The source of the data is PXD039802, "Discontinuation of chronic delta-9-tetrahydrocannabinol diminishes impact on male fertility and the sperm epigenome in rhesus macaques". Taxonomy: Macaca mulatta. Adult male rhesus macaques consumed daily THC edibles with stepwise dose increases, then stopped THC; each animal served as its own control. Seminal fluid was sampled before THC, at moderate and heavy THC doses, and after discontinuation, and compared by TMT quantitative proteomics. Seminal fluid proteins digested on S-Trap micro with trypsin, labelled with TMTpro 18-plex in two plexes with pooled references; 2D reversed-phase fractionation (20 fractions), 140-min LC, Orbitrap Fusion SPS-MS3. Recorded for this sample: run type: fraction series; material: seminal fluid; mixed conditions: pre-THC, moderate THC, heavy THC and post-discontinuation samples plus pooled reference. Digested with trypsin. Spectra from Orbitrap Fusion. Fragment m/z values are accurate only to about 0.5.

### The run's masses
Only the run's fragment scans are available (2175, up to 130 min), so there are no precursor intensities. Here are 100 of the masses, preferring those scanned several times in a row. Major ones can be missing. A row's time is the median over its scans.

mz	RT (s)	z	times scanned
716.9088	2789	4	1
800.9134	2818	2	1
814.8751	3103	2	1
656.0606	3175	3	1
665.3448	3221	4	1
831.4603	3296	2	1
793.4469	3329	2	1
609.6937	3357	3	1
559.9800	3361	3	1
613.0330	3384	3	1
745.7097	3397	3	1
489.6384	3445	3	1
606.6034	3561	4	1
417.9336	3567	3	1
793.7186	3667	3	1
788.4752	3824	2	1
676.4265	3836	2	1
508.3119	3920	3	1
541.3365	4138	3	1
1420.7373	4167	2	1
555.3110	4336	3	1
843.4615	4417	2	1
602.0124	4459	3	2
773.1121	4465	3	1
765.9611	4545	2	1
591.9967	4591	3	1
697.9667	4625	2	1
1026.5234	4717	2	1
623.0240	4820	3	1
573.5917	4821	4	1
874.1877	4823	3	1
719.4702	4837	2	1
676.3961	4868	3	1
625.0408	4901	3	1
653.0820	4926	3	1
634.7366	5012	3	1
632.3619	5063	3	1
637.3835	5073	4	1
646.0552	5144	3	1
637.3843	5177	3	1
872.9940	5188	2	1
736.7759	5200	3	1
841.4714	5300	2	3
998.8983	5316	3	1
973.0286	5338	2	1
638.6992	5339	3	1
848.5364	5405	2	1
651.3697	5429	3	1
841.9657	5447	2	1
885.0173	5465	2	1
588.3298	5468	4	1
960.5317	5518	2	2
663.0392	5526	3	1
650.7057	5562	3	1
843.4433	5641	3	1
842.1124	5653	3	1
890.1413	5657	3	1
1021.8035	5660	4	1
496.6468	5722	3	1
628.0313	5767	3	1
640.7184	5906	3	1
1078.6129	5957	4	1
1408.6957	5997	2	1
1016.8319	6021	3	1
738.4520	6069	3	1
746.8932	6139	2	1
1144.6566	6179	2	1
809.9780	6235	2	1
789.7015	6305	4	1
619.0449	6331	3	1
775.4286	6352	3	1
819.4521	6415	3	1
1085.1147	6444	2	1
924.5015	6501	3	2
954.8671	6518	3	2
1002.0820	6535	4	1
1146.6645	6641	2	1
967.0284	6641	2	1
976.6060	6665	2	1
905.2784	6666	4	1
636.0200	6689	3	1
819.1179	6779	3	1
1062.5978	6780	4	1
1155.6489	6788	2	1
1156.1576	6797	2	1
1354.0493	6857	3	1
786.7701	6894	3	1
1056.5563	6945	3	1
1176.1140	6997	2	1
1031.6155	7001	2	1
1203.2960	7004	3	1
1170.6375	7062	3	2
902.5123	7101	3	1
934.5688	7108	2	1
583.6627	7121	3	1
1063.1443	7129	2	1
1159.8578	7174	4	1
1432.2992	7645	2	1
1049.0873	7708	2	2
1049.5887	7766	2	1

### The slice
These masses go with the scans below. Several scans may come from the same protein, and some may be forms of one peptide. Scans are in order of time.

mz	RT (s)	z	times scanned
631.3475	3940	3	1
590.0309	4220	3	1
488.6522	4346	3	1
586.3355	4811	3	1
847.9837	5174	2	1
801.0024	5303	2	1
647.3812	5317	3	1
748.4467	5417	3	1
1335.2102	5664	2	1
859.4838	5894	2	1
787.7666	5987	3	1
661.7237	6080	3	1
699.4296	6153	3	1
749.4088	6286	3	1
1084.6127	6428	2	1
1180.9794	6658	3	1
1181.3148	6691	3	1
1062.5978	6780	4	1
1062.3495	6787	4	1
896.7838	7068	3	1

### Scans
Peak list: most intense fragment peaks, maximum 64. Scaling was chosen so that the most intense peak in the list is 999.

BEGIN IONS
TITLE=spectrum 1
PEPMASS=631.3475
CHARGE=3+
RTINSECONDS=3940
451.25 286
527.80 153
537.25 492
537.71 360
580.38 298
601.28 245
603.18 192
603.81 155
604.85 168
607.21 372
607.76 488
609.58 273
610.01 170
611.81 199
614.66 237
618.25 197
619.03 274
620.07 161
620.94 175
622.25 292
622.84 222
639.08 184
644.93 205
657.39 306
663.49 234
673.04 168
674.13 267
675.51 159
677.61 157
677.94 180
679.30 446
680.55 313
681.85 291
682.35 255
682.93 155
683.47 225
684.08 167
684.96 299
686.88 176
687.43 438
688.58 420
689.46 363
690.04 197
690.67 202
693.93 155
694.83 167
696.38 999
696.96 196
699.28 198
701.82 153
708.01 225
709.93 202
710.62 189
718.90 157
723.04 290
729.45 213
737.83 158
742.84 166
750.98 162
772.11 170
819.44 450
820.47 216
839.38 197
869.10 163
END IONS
Rank 1: [+304.2071]-WQSIPHC[+57.0215]VEK[+304.2071]
Estimated probability: 95%
Ions assigned: y1 +K[+304.2071] at 451.25, y2 +E at 580.38, y3 +V at 679.30, y4 +C[+57.0215] at 839.38, y6(2+) +PH at 537.25, b4 at 819.44, b7(2+) +PHC[+57.0215] at 607.76, b4 iso1 at 820.47

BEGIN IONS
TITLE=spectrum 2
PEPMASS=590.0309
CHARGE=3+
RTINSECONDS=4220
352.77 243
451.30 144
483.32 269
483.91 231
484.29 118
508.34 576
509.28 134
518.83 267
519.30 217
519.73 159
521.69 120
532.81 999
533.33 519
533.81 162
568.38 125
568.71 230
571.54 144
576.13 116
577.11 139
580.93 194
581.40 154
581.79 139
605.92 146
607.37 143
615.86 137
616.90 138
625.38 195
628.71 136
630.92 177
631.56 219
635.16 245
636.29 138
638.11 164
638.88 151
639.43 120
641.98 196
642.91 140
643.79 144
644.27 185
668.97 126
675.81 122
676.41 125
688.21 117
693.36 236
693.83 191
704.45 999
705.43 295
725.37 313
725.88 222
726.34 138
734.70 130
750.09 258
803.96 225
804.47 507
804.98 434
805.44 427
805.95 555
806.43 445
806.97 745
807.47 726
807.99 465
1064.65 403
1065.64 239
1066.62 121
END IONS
Rank 1: [+304.2071]-RPYFPVPVGK[+304.2071]
Estimated probability: 99%
Ions assigned: y1 +K[+304.2071] at 451.30, y2 +G at 508.34, y3 +V at 607.37, y4 +P at 704.45, y8(2+) at 605.92, b5(2+) at 483.32, b6 +V at 1064.65, b6(2+) at 532.81, b7(2+) +P at 581.40, b8(2+) +V at 630.92, a3 at 693.36, y2 iso1 at 509.28, y4 iso1 at 705.43, b6 iso1 at 1065.64

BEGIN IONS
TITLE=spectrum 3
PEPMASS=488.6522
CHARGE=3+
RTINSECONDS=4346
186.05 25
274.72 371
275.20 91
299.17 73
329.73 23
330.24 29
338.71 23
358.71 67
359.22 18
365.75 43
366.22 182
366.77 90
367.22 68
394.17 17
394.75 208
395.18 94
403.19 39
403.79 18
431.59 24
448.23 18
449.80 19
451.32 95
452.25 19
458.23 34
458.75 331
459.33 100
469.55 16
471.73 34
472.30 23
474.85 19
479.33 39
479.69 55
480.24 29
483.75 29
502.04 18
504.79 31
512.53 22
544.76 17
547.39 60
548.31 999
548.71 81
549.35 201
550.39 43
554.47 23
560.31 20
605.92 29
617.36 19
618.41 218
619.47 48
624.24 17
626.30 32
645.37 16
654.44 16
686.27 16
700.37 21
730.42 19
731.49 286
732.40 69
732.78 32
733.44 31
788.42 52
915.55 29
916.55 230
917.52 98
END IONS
Rank 1: [+304.2071]-LTVLGQPK[+304.2071]
Estimated probability: 99%
Ions assigned: y1 +K[+304.2071] at 451.32, y2 +P at 548.31, y2(2+) at 274.72, y3(2+) +Q at 338.71, b3 +[+304.2071]-LTV at 618.41, b4 +L at 731.49, b4(2+) at 366.22, b5 +G at 788.42, b5(2+) at 394.75, b6 +Q at 916.55, b6(2+) at 458.75, y1 iso1 at 452.25, b3 iso1 at 619.47, b4 iso1 at 732.40, b6 iso1 at 917.52

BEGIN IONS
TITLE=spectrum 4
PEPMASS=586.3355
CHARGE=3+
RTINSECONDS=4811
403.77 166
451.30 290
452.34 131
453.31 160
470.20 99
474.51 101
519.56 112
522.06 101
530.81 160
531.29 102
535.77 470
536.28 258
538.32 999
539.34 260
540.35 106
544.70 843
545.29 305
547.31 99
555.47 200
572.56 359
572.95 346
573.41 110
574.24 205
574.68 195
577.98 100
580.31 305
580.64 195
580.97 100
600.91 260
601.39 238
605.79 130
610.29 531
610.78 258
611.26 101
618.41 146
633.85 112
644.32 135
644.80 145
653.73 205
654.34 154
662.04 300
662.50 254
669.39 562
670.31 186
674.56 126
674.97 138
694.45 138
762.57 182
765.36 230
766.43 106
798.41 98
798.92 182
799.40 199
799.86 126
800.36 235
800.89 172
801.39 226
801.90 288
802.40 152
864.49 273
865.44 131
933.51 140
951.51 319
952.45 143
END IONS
Rank 1: [+304.2071]-LEAFVSHMSK[+304.2071]
Estimated probability: 99%
Ions assigned: y1 +K[+304.2071] at 451.30, y2 +S at 538.32, y3 +M at 669.39, y8(2+) at 605.79, b2 +[+304.2071]-LE at 547.31, b3 +A at 618.41, b4 +F at 765.36, b5 +V at 864.49, b6 +S at 951.51, b7(2+) +H at 544.70, b8(2+) +M at 610.29, b7-18(2+) at 535.77, p-18(3+) at 580.31, y2 iso1 at 539.34, b4 iso1 at 766.43, b5 iso1 at 865.44, b6 iso1 at 952.45

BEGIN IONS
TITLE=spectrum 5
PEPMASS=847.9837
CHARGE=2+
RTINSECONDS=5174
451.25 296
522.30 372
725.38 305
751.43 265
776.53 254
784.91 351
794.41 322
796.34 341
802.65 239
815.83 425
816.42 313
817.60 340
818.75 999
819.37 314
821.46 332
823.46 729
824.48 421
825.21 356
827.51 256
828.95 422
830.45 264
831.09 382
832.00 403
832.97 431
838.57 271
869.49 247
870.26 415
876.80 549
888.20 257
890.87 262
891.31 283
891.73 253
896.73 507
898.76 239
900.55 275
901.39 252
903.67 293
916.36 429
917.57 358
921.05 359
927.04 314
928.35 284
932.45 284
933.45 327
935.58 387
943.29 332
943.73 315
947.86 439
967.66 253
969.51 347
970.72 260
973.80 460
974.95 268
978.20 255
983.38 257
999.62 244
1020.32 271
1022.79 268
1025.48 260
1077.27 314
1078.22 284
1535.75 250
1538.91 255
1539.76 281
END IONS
Rank 1: [+304.2071]-C[+57.0215]FLAFTQAK[+304.2071] selected as M+1
Estimated probability: 55%
Alternatives: something unlisted 45%
Ions assigned: y1 +K[+304.2071] at 451.25, y2 +A at 522.30, y4 +TQ at 751.43, y6 +AF at 969.51, b3 +[+304.2071]-C[+57.0215]FL at 725.38, b4 +A at 796.34, b5 +F at 943.29, p-18(2+) at 838.57

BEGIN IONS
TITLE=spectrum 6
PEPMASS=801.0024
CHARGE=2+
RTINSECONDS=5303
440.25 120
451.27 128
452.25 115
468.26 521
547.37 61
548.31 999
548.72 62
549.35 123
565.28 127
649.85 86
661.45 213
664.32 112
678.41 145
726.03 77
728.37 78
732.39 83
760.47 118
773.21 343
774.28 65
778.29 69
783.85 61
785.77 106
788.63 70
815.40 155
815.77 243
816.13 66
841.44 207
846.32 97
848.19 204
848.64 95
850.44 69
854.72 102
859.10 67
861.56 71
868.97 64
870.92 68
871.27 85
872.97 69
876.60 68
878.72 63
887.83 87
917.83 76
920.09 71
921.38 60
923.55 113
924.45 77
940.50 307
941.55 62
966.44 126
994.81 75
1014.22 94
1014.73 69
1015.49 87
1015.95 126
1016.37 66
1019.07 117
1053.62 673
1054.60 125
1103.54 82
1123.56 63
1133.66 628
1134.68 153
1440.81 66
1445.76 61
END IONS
Rank 1: [+304.2071]-YPLYVIPK[+304.2071]
Estimated probability: 99%
Ions assigned: y1 +K[+304.2071] at 451.27, y2 +P at 548.31, y3 +I at 661.45, y4 +V at 760.47, y5 +Y at 923.55, y7 +PL at 1133.66, b1 +[+304.2071]-Y at 468.26, b2 +P at 565.28, b3 +L at 678.41, b4 +Y at 841.44, b5 +V at 940.50, b6 +I at 1053.62, b2-18 at 547.37, a1 at 440.25, y5 iso1 at 924.45, b5 iso1 at 941.55, b6 iso1 at 1054.60, y7 iso1 at 1134.68

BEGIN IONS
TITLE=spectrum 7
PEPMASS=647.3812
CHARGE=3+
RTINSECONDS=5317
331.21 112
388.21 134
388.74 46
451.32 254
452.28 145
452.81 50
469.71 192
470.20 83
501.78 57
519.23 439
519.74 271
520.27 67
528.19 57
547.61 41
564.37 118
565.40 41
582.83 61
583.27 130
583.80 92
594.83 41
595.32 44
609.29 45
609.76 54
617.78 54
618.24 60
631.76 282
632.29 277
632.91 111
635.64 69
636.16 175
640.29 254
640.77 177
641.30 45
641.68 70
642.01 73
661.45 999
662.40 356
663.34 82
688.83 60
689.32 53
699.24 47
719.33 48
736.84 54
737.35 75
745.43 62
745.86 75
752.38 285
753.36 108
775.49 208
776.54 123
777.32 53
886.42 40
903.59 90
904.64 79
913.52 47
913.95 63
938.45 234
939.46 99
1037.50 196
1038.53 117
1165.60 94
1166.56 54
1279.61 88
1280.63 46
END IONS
Rank 1: [+304.2071]-NAYVWVQNPLK[+304.2071]
Estimated probability: 99%
Ions assigned: y1 +K[+304.2071] at 451.32, y2 +L at 564.37, y3 +P at 661.45, y3(2+) at 331.21, y4 +N at 775.49, y4(2+) at 388.21, y5 +Q at 903.59, y6(2+) +V at 501.78, y7(2+) +W at 594.83, b4 at 752.38, b5 +W at 938.45, b5(2+) at 469.71, b6 +V at 1037.50, b6(2+) at 519.23, b7 +Q at 1165.60, b7(2+) at 583.27, b8 +N at 1279.61, b8(2+) at 640.29, b9(2+) +P at 688.83, b10(2+) +L at 745.43, y2 iso1 at 565.40, y3 iso1 at 662.40, b4 iso1 at 753.36, y4 iso1 at 776.54, b5 iso1 at 939.46, b6 iso1 at 1038.53, b7 iso1 at 1166.56, b8 iso1 at 1280.63

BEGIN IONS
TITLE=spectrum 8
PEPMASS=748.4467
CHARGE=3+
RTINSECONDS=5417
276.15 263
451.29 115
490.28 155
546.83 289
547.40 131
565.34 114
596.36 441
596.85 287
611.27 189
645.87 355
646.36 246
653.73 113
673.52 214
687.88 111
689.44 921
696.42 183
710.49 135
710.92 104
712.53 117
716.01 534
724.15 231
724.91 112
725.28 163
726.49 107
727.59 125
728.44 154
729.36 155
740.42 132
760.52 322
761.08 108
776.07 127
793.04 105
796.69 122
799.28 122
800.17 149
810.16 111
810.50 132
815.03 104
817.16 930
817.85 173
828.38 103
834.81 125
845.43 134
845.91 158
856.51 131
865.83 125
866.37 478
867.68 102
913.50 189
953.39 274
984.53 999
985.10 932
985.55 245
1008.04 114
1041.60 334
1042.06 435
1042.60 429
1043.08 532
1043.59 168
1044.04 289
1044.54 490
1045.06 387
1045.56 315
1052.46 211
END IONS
Rank 1: [+304.2071]-IK[+304.2071]ELVVTQLGYDTR
Estimated probability: 99%
Ions assigned: y2 +TR at 276.15, y5 +GYD at 611.27, y6 +L at 724.15, y8 +TQ at 953.39, y9 +V at 1052.46, y13(2+) at 913.50, b3(2+) +[+304.2071]-IK[+304.2071]E at 490.28, b4(2+) +L at 546.83, b5(2+) +V at 596.36, b6(2+) +V at 645.87, b7(2+) +T at 696.42, b8(2+) +Q at 760.52, b9(2+) +L at 817.16, b10(2+) +G at 845.43, b12(2+) +YD at 984.53

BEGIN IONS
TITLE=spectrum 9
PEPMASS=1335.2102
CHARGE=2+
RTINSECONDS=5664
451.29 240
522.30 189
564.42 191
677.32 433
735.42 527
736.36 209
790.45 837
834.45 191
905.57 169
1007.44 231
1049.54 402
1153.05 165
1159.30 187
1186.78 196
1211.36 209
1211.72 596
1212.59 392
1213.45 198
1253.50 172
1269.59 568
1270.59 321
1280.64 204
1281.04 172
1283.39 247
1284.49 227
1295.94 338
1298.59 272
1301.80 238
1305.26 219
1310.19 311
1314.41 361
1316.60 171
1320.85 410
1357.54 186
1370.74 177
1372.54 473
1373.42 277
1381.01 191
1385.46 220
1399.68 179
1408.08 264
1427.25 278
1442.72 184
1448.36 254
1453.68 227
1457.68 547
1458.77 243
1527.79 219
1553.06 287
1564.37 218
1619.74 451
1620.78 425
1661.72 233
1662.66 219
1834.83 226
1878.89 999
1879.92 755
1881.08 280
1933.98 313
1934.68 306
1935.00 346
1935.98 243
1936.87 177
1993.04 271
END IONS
Rank 1: [+304.2071]-VC[+57.0215]LIGC[+57.0215]GFSTGYGSAVNVAK[+304.2071] selected as M+1
Estimated probability: 99%
Ions assigned: y1 +K[+304.2071] at 451.29, y2 +A at 522.30, y4 +NV at 735.42, y5 +V at 834.45, y6 +A at 905.57, y8 +GS at 1049.54, y10 +GY at 1269.59, y11 +T at 1370.74, y12 +S at 1457.68, y14 +GF at 1661.72, y16 +GC[+57.0215] at 1878.89, b2 +[+304.2071]-VC[+57.0215] at 564.42, b3 +L at 677.32, b4 +I at 790.45, b6 +GC[+57.0215] at 1007.44, b8 +GF at 1211.72, b9 +S at 1298.59, b10 +T at 1399.68, b12 +GY at 1619.74, b15 +GSA at 1834.83, b16 +V at 1933.98, b9-18 at 1280.64, y4 iso1 at 736.36, y10 iso1 at 1270.59, y12 iso1 at 1458.77, b12 iso1 at 1620.78, y14 iso1 at 1662.66, y16 iso1 at 1879.92

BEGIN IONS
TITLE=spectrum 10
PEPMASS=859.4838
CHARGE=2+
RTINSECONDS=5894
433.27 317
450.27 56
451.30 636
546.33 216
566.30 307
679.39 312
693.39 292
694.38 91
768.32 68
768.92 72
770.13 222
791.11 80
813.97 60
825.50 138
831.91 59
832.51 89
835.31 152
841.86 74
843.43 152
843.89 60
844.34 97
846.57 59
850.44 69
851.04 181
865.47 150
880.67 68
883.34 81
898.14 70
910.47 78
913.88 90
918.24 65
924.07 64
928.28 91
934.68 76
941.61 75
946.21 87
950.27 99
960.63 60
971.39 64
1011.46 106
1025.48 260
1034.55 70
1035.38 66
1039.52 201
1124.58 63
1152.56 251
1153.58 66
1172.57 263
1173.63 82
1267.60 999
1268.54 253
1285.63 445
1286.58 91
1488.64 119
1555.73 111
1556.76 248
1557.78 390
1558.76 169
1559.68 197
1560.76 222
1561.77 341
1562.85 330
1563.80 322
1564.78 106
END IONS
Rank 1: [+304.2071]-QLFC[+57.0215]WLDK[+304.2071]
Estimated probability: 50%
Alternatives: [+304.2071]-QLFC[+57.0215]WIDK[+304.2071] 50%
I/L variants: identical fragment masses.
Ions assigned under the best match: y1 +K[+304.2071] at 451.30, y2 +D at 566.30, y3 +L at 679.39, y4 +W at 865.47, y5 +C[+57.0215] at 1025.48, y6 +F at 1172.57, y7 +L at 1285.63, b1 +[+304.2071]-Q at 433.27, b2 +L at 546.33, b3 +F at 693.39, b5 +C[+57.0215]W at 1039.52, b6 +L at 1152.56, b7 +D at 1267.60, b4-18 at 835.31, a5 at 1011.46, a6 at 1124.58, p-18(2+) at 850.44, b3 iso1 at 694.38, b6 iso1 at 1153.58, y6 iso1 at 1173.63, b7 iso1 at 1268.54, y7 iso1 at 1286.58

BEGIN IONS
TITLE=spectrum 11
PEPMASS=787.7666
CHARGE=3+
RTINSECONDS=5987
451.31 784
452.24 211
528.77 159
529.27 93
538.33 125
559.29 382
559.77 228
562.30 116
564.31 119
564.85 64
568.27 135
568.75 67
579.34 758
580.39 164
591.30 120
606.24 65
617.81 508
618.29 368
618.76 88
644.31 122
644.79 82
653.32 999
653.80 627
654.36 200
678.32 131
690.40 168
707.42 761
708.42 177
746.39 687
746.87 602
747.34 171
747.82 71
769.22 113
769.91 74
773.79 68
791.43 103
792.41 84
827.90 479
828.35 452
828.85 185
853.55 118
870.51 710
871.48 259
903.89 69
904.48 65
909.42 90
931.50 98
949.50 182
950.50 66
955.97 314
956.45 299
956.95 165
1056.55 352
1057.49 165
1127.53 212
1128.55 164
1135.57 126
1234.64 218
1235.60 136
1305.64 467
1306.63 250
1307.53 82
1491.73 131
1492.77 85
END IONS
Rank 1: [+304.2071]-ASQGISSWLAWYQQK[+304.2071]
Estimated probability: 90%
Ions assigned: y1 +K[+304.2071] at 451.31, y2 +Q at 579.34, y3 +Q at 707.42, y4 +Y at 870.51, y5 +W at 1056.55, y5(2+) at 528.77, y6 +A at 1127.53, y6(2+) at 564.31, b3 +[+304.2071]-ASQ at 591.30, b9 at 1234.64, b9(2+) at 617.81, b10 +A at 1305.64, b10(2+) at 653.32, b11 +W at 1491.73, b11(2+) at 746.39, b12(2+) +Y at 827.90, b14(2+) +QQ at 955.97, y2-17 at 562.30, y3-17 at 690.40, b10-18(2+) at 644.31, y1 iso1 at 452.24, y2 iso1 at 580.39, y3 iso1 at 708.42, y4 iso1 at 871.48, y5 iso1 at 1057.49, y6 iso1 at 1128.55, b9 iso1 at 1235.60, b10 iso1 at 1306.63, b11 iso1 at 1492.77

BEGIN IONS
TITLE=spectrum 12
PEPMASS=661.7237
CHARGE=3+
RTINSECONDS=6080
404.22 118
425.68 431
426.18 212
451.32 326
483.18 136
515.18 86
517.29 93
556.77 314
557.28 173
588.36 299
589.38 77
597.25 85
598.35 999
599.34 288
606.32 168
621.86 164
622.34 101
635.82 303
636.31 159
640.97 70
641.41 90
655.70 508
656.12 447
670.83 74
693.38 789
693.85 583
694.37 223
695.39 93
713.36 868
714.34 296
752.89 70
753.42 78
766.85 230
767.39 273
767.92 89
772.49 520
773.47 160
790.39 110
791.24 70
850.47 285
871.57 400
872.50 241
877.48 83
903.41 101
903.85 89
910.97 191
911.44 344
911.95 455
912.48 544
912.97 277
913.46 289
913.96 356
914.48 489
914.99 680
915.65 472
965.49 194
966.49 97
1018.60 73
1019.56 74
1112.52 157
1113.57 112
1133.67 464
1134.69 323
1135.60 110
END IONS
Rank 1: [+304.2071]-VLAAIVFDHDFK[+304.2071]
Estimated probability: 99%
Ions assigned: y1 +K[+304.2071] at 451.32, y2 +F at 598.35, y3 +D at 713.36, y4 +H at 850.47, y4(2+) at 425.68, y5 +D at 965.49, y5(2+) at 483.18, y6 +F at 1112.52, y6(2+) at 556.77, y7(2+) +V at 606.32, y11(2+) at 790.39, b1 +[+304.2071]-V at 404.22, b2 +L at 517.29, b3 +A at 588.36, b5 +AI at 772.49, b6 +V at 871.57, b7 +F at 1018.60, b8 +D at 1133.67, b9(2+) +H at 635.82, b10(2+) +D at 693.38, b11(2+) +F at 767.39, b4-18 at 641.41, p-18(3+) at 655.70, b3 iso1 at 589.38, y2 iso1 at 599.34, y3 iso1 at 714.34, b5 iso1 at 773.47, b6 iso1 at 872.50, y5 iso1 at 966.49, y6 iso1 at 1113.57, b8 iso1 at 1134.69

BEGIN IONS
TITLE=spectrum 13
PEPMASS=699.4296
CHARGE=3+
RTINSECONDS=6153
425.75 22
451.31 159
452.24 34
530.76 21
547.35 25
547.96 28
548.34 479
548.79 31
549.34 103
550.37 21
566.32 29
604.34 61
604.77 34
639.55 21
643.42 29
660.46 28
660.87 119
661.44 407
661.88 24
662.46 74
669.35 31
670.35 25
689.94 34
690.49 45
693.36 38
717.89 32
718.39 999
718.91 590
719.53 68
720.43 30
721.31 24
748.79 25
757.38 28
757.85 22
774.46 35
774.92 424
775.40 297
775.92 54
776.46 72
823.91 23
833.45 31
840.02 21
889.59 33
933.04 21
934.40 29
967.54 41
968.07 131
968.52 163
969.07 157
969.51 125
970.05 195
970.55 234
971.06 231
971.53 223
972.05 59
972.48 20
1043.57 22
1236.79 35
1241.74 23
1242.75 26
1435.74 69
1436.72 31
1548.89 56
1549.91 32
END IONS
Rank 1: [+304.2071]-LFREPLFLDLPK[+304.2071]
Estimated probability: 99%
Ions assigned: y1 +K[+304.2071] at 451.31, y2 +P at 548.34, y3 +L at 661.44, y5 +LD at 889.59, y11(2+) at 840.02, b4(2+) at 425.75, b6(2+) +PL at 530.76, b7(2+) +F at 604.34, b8(2+) +L at 660.87, b9 +D at 1435.74, b9(2+) at 718.39, b10 +L at 1548.89, b10(2+) at 774.92, y3-18 at 643.42, b2-18 at 547.35, b4-17 at 833.45, b6-17 at 1043.57, y1 iso1 at 452.24, b9 iso1 at 1436.72, b10 iso1 at 1549.91

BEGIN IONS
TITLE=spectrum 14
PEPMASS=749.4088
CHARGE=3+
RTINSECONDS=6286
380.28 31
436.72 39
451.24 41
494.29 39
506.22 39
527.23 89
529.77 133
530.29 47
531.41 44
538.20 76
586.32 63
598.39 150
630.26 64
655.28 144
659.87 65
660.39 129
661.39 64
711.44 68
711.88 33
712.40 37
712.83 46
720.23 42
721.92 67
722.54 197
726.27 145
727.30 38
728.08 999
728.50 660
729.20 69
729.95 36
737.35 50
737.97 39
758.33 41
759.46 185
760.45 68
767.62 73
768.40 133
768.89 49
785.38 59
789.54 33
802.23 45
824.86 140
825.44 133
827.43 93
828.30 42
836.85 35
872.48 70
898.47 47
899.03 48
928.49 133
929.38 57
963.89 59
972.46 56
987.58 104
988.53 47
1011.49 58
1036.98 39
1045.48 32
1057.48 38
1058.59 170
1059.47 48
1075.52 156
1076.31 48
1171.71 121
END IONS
Rank 1: [+304.2071]-IIEVIDAIM[+15.9949]TTAQSHQR
Estimated probability: 99%
Ions assigned: y4 at 527.23, y5 +Q at 655.28, y6 +A at 726.27, y7 +T at 827.43, y8 +T at 928.49, y9 +M[+15.9949] at 1075.52, y9(2+) at 538.20, y11(2+) +AI at 630.26, b3 +[+304.2071]-IIE at 660.39, b4 +V at 759.46, b5 +I at 872.48, b6 +D at 987.58, b7 +A at 1058.59, b8 +I at 1171.71, b9(2+) +M[+15.9949] at 659.87, b15(2+) at 972.46, y9-18 at 1057.48, b3 iso1 at 661.39, y6 iso1 at 727.30, b4 iso1 at 760.45, y7 iso1 at 828.30, y8 iso1 at 929.38, b6 iso1 at 988.53, b7 iso1 at 1059.47

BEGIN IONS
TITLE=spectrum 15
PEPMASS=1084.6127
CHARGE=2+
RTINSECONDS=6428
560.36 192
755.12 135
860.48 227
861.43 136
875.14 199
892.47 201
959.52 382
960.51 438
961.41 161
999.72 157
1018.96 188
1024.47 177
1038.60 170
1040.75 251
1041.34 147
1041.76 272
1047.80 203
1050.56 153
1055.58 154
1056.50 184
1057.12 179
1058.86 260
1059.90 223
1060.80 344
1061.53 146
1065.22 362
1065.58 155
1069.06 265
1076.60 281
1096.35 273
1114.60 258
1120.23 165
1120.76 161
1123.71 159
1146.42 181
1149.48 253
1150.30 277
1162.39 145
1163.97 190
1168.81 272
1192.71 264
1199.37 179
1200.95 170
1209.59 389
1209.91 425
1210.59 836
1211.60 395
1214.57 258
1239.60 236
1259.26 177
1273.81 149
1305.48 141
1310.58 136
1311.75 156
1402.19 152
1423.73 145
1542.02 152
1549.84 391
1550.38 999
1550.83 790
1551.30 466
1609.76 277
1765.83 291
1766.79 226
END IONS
Rank 1: [+304.2071]-VGVWNVPYISQAYVIR
Estimated probability: 90%
Ions assigned: y10 at 1209.91, b3 +[+304.2071]-VGV at 560.36, b5 +WN at 860.48, b6 +V at 959.52, b7 +P at 1056.50, b7-18 at 1038.60, b5 iso1 at 861.43

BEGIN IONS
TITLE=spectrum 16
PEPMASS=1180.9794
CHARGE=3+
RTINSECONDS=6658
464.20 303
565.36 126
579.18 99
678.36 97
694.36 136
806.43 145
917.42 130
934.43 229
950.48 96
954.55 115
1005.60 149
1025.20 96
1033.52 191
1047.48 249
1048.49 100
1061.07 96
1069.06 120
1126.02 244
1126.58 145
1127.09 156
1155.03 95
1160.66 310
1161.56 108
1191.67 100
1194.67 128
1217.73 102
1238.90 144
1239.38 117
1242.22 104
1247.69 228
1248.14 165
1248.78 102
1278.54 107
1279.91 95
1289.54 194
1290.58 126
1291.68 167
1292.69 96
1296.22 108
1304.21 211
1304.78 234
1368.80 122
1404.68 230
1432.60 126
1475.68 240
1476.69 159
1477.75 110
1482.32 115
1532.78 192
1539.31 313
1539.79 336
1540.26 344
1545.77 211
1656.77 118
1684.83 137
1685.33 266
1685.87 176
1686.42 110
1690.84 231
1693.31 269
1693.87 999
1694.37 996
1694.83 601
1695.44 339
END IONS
Rank 1: [+304.2071]-FLEQQNQVLQTK[+304.2071]WELLQQVDTSTR
Estimated probability: 99%
Ions assigned: y4 at 464.20, y5 +D at 579.18, y6 +V at 678.36, y7 +Q at 806.43, y8 +Q at 934.43, y9 +L at 1047.48, y10 +L at 1160.66, y11 +E at 1289.54, y12 +W at 1475.68, y13(2+) +K[+304.2071] at 954.55, y15(2+) +QT at 1069.06, y18(2+) +QVL at 1239.38, y19(2+) +N at 1296.22, y23(2+) at 1545.77, b2 +[+304.2071]-FL at 565.36, b3 +E at 694.36, b5 +QQ at 950.48, b8 +NQV at 1291.68, b9 +L at 1404.68, b10 +Q at 1532.78, b12(2+) +TK[+304.2071] at 1033.52, b13(2+) +W at 1126.58, b15(2+) +EL at 1247.69, b16(2+) +L at 1304.21, b18(2+) +QQ at 1432.60, b19(2+) +V at 1482.32, b20(2+) +D at 1539.79, y8-17 at 917.42, y9 iso1 at 1048.49, y10 iso1 at 1161.56, y11 iso1 at 1290.58, b8 iso1 at 1292.69, y12 iso1 at 1476.69

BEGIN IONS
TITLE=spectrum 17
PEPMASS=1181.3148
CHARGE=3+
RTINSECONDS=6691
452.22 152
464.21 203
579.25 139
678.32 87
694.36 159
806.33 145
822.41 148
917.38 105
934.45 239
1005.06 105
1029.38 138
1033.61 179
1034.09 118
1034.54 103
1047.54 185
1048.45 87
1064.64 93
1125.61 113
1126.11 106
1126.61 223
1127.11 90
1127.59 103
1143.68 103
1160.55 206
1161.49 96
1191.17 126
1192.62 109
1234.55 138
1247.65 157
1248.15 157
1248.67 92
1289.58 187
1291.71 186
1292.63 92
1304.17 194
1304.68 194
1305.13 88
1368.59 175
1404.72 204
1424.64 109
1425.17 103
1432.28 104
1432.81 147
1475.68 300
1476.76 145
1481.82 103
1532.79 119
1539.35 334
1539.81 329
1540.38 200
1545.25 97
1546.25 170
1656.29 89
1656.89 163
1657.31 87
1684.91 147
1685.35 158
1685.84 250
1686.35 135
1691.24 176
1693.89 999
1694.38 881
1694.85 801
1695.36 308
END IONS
Rank 1: [+304.2071]-FLEQQNQVLQTK[+304.2071]WELLQQVDTSTR selected as M+1
Estimated probability: 90%
Ions assigned: y4 at 464.21, y5 +D at 579.25, y6 +V at 678.32, y7 +Q at 806.33, y8 +Q at 934.45, y9 +L at 1047.54, y10 +L at 1160.55, y11 +E at 1289.58, y12 +W at 1475.68, y14(2+) +TK[+304.2071] at 1005.06, y16(2+) +LQ at 1125.61, y23(2+) at 1545.25, b1 +[+304.2071]-F at 452.22, b3 +LE at 694.36, b4 +Q at 822.41, b6 +QN at 1064.64, b7 +Q at 1192.62, b8 +V at 1291.71, b9 +L at 1404.72, b10 +Q at 1532.79, b12(2+) +TK[+304.2071] at 1033.61, b13(2+) +W at 1126.61, b14(2+) +E at 1191.17, b15(2+) +L at 1247.65, b16(2+) +L at 1304.17, b18(2+) +QQ at 1432.28, b19(2+) +V at 1481.82, b20(2+) +D at 1539.35, y8-17 at 917.38, y9 iso1 at 1048.45, y10 iso1 at 1161.49, b8 iso1 at 1292.63, y12 iso1 at 1476.76

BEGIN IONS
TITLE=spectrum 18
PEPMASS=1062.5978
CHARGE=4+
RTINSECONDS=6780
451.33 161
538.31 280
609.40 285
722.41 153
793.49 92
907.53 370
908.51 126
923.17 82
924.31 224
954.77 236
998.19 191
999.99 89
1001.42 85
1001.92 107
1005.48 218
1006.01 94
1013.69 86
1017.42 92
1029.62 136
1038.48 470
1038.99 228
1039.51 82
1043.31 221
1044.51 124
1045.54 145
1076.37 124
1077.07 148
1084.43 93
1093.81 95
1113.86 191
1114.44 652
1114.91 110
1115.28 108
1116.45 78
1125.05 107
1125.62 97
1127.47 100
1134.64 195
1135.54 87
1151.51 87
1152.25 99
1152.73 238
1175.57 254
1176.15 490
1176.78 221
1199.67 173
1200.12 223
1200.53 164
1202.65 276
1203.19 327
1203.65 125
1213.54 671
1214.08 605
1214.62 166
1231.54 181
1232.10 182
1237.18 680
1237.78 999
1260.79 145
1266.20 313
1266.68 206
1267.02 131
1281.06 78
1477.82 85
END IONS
Rank 1: [+304.2071]-K[+304.2071]NPREDYLDVYVFGVGPLVDQVNINALASK[+304.2071] selected as M+1
Estimated probability: 55%
Alternatives: [+304.2071]-K[+304.2071]N[+0.9840]PREDYLDVYVFGVGPLVDQVNINALASK[+304.2071] 15%; [+304.2071]-K[+304.2071]NPREDYLDVYVFGVGPLVDQ[+0.9840]VNINALASK[+304.2071] 5%; something unlisted 25%
Ions assigned under the best match: y1 +K[+304.2071] at 451.33, y2 +S at 538.31, y3 +A at 609.40, y4 +L at 722.41, y5 +A at 793.49, y6 +N at 907.53, y8 +NI at 1134.64, y17(2+) at 999.99, b15(2+) at 1202.65, b21(3+) at 1005.48, b22(3+) +V at 1038.48, b25(3+) +NIN at 1152.25, b27(3+) +AL at 1213.54, b28(3+) +A at 1237.18, b29(3+) +S at 1266.20, y6 iso1 at 908.51, y8 iso1 at 1135.54

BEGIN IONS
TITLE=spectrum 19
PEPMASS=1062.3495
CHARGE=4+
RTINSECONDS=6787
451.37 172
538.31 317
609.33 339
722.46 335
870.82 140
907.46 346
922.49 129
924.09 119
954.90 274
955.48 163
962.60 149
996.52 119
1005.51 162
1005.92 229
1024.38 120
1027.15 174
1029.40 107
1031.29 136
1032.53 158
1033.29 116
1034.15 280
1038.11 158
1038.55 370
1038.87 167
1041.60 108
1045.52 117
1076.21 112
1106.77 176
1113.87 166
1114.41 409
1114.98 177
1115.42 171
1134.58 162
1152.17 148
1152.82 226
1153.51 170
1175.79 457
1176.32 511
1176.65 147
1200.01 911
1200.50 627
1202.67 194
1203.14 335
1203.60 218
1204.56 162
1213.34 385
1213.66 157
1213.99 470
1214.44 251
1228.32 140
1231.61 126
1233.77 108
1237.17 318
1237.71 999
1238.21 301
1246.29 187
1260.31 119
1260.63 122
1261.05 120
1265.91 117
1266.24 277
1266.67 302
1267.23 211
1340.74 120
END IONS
Rank 1: [+304.2071]-K[+304.2071]NPREDYLDVYVFGVGPLVDQVNINALASK[+304.2071]
Estimated probability: 95%
Ions assigned: y1 +K[+304.2071] at 451.37, y2 +S at 538.31, y3 +A at 609.33, y4 +L at 722.46, y6 +NA at 907.46, y8 +NI at 1134.58, y15(2+) at 922.49, b15(2+) at 1203.14, b22(3+) at 1038.55, b25(3+) +NIN at 1152.17, b26(3+) +A at 1175.79, b27(3+) +L at 1213.34, b28(3+) +A at 1237.17, b29(3+) +S at 1266.24, b20(3+) or y16-18(2+) at 962.60, y9 or b5 at 1233.77

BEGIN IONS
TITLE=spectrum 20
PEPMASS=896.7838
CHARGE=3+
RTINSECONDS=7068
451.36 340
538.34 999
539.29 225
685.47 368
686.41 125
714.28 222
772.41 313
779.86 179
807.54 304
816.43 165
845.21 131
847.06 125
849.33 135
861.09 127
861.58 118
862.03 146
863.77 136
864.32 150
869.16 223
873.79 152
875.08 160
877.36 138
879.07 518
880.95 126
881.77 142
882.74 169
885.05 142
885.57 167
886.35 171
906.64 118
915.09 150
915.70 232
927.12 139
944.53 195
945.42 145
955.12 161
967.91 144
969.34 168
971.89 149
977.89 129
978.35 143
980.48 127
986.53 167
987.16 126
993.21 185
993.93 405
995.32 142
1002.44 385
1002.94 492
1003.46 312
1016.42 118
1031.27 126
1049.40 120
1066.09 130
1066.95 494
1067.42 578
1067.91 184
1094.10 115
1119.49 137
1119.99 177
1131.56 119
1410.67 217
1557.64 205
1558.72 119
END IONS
Rank 1: [+304.2071]-YFVSEGFEFFC[+57.0215]AQSFSK[+304.2071]
Estimated probability: 99%
Ions assigned: y1 +K[+304.2071] at 451.36, y2 +S at 538.34, y3 +F at 685.47, y4 +S at 772.41, y7 +C[+57.0215]AQ at 1131.56, y13(2+) at 944.53, b3 +[+304.2071]-YFV at 714.28, b9 at 1410.67, b10 +F at 1557.64, b10(2+) at 779.86, b14(2+) at 1002.94, b16(2+) +FS at 1119.99, b15-18(2+) at 1066.95, y2 iso1 at 539.29, b10 iso1 at 1558.72

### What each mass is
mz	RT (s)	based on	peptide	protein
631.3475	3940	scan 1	[+304.2071]-WQSIPHC[+57.0215]VEK[+304.2071]	CFH
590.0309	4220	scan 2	[+304.2071]-RPYFPVPVGK[+304.2071]	CFH
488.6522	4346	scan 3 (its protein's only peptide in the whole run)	[+304.2071]-LTVLGQPK[+304.2071]	Ig-like domain-containing protein (F7DKI0) (rests on one peptide)
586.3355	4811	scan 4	[+304.2071]-LEAFVSHMSK[+304.2071]	PXYLP1
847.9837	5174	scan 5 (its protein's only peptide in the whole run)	[+304.2071]-C[+57.0215]FLAFTQAK[+304.2071] selected as M+1 (uncertain)	CLEC3B, if the peptide is right (rests on one peptide)
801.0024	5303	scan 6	[+304.2071]-YPLYVIPK[+304.2071]	PXYLP1
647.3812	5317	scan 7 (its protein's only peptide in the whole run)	[+304.2071]-NAYVWVQNPLK[+304.2071]	EDDM3B (rests on one peptide)
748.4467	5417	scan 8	[+304.2071]-IK[+304.2071]ELVVTQLGYDTR	PFKP
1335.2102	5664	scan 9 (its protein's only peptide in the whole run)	[+304.2071]-VC[+57.0215]LIGC[+57.0215]GFSTGYGSAVNVAK[+304.2071] selected as M+1	Alcohol dehydrogenase 1B (class I), beta polypeptide (F6Y3V7) (rests on one peptide)
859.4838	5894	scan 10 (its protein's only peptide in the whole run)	[+304.2071]-QLFC[+57.0215]WLDK[+304.2071] (I or L uncertain)	PITPNA (rests on one peptide)
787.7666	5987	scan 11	[+304.2071]-ASQGISSWLAWYQQK[+304.2071]	-
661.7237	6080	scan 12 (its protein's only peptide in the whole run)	[+304.2071]-VLAAIVFDHDFK[+304.2071]	ATP binding cassette subfamily A member 15 (F7DC57) (rests on one peptide)
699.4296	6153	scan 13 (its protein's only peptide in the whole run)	[+304.2071]-LFREPLFLDLPK[+304.2071]	CTSV (rests on one peptide)
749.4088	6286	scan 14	[+304.2071]-IIEVIDAIM[+15.9949]TTAQSHQR	PFKP
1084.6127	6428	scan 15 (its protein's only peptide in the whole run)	[+304.2071]-VGVWNVPYISQAYVIR	PLOD3 (rests on one peptide)
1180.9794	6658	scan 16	[+304.2071]-FLEQQNQVLQTK[+304.2071]WELLQQVDTSTR	KRT1 of Homo sapiens (or a close relative), a contaminant
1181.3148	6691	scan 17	[+304.2071]-FLEQQNQVLQTK[+304.2071]WELLQQVDTSTR selected as M+1	KRT1 of Homo sapiens (or a close relative), a contaminant
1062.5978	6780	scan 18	[+304.2071]-K[+304.2071]NPREDYLDVYVFGVGPLVDQVNINALASK[+304.2071] selected as M+1 (uncertain)	Complement C2 (F6YJW2), if the peptide is right
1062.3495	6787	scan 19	[+304.2071]-K[+304.2071]NPREDYLDVYVFGVGPLVDQVNINALASK[+304.2071]	Complement C2 (F6YJW2)
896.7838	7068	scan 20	[+304.2071]-YFVSEGFEFFC[+57.0215]AQSFSK[+304.2071]	GOT1

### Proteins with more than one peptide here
- Scans 1 and 2: 2 peptides of Complement factor H (CFH, H9H3P6). These scans cover residues 342-351 and 858-867 of its 1235 residues.
- Scans 4 and 6: 2 peptides of 2-phosphoxylose phosphatase 1 (PXYLP1, F7CAT8). These scans cover residues 101-108 and 129-138 of its 480 residues.
- Scans 8 and 14: 2 peptides of ATP-dependent 6-phosphofructokinase (PFKP, H9FVT1). These scans cover residues 194-210 and 288-301 of its 784 residues.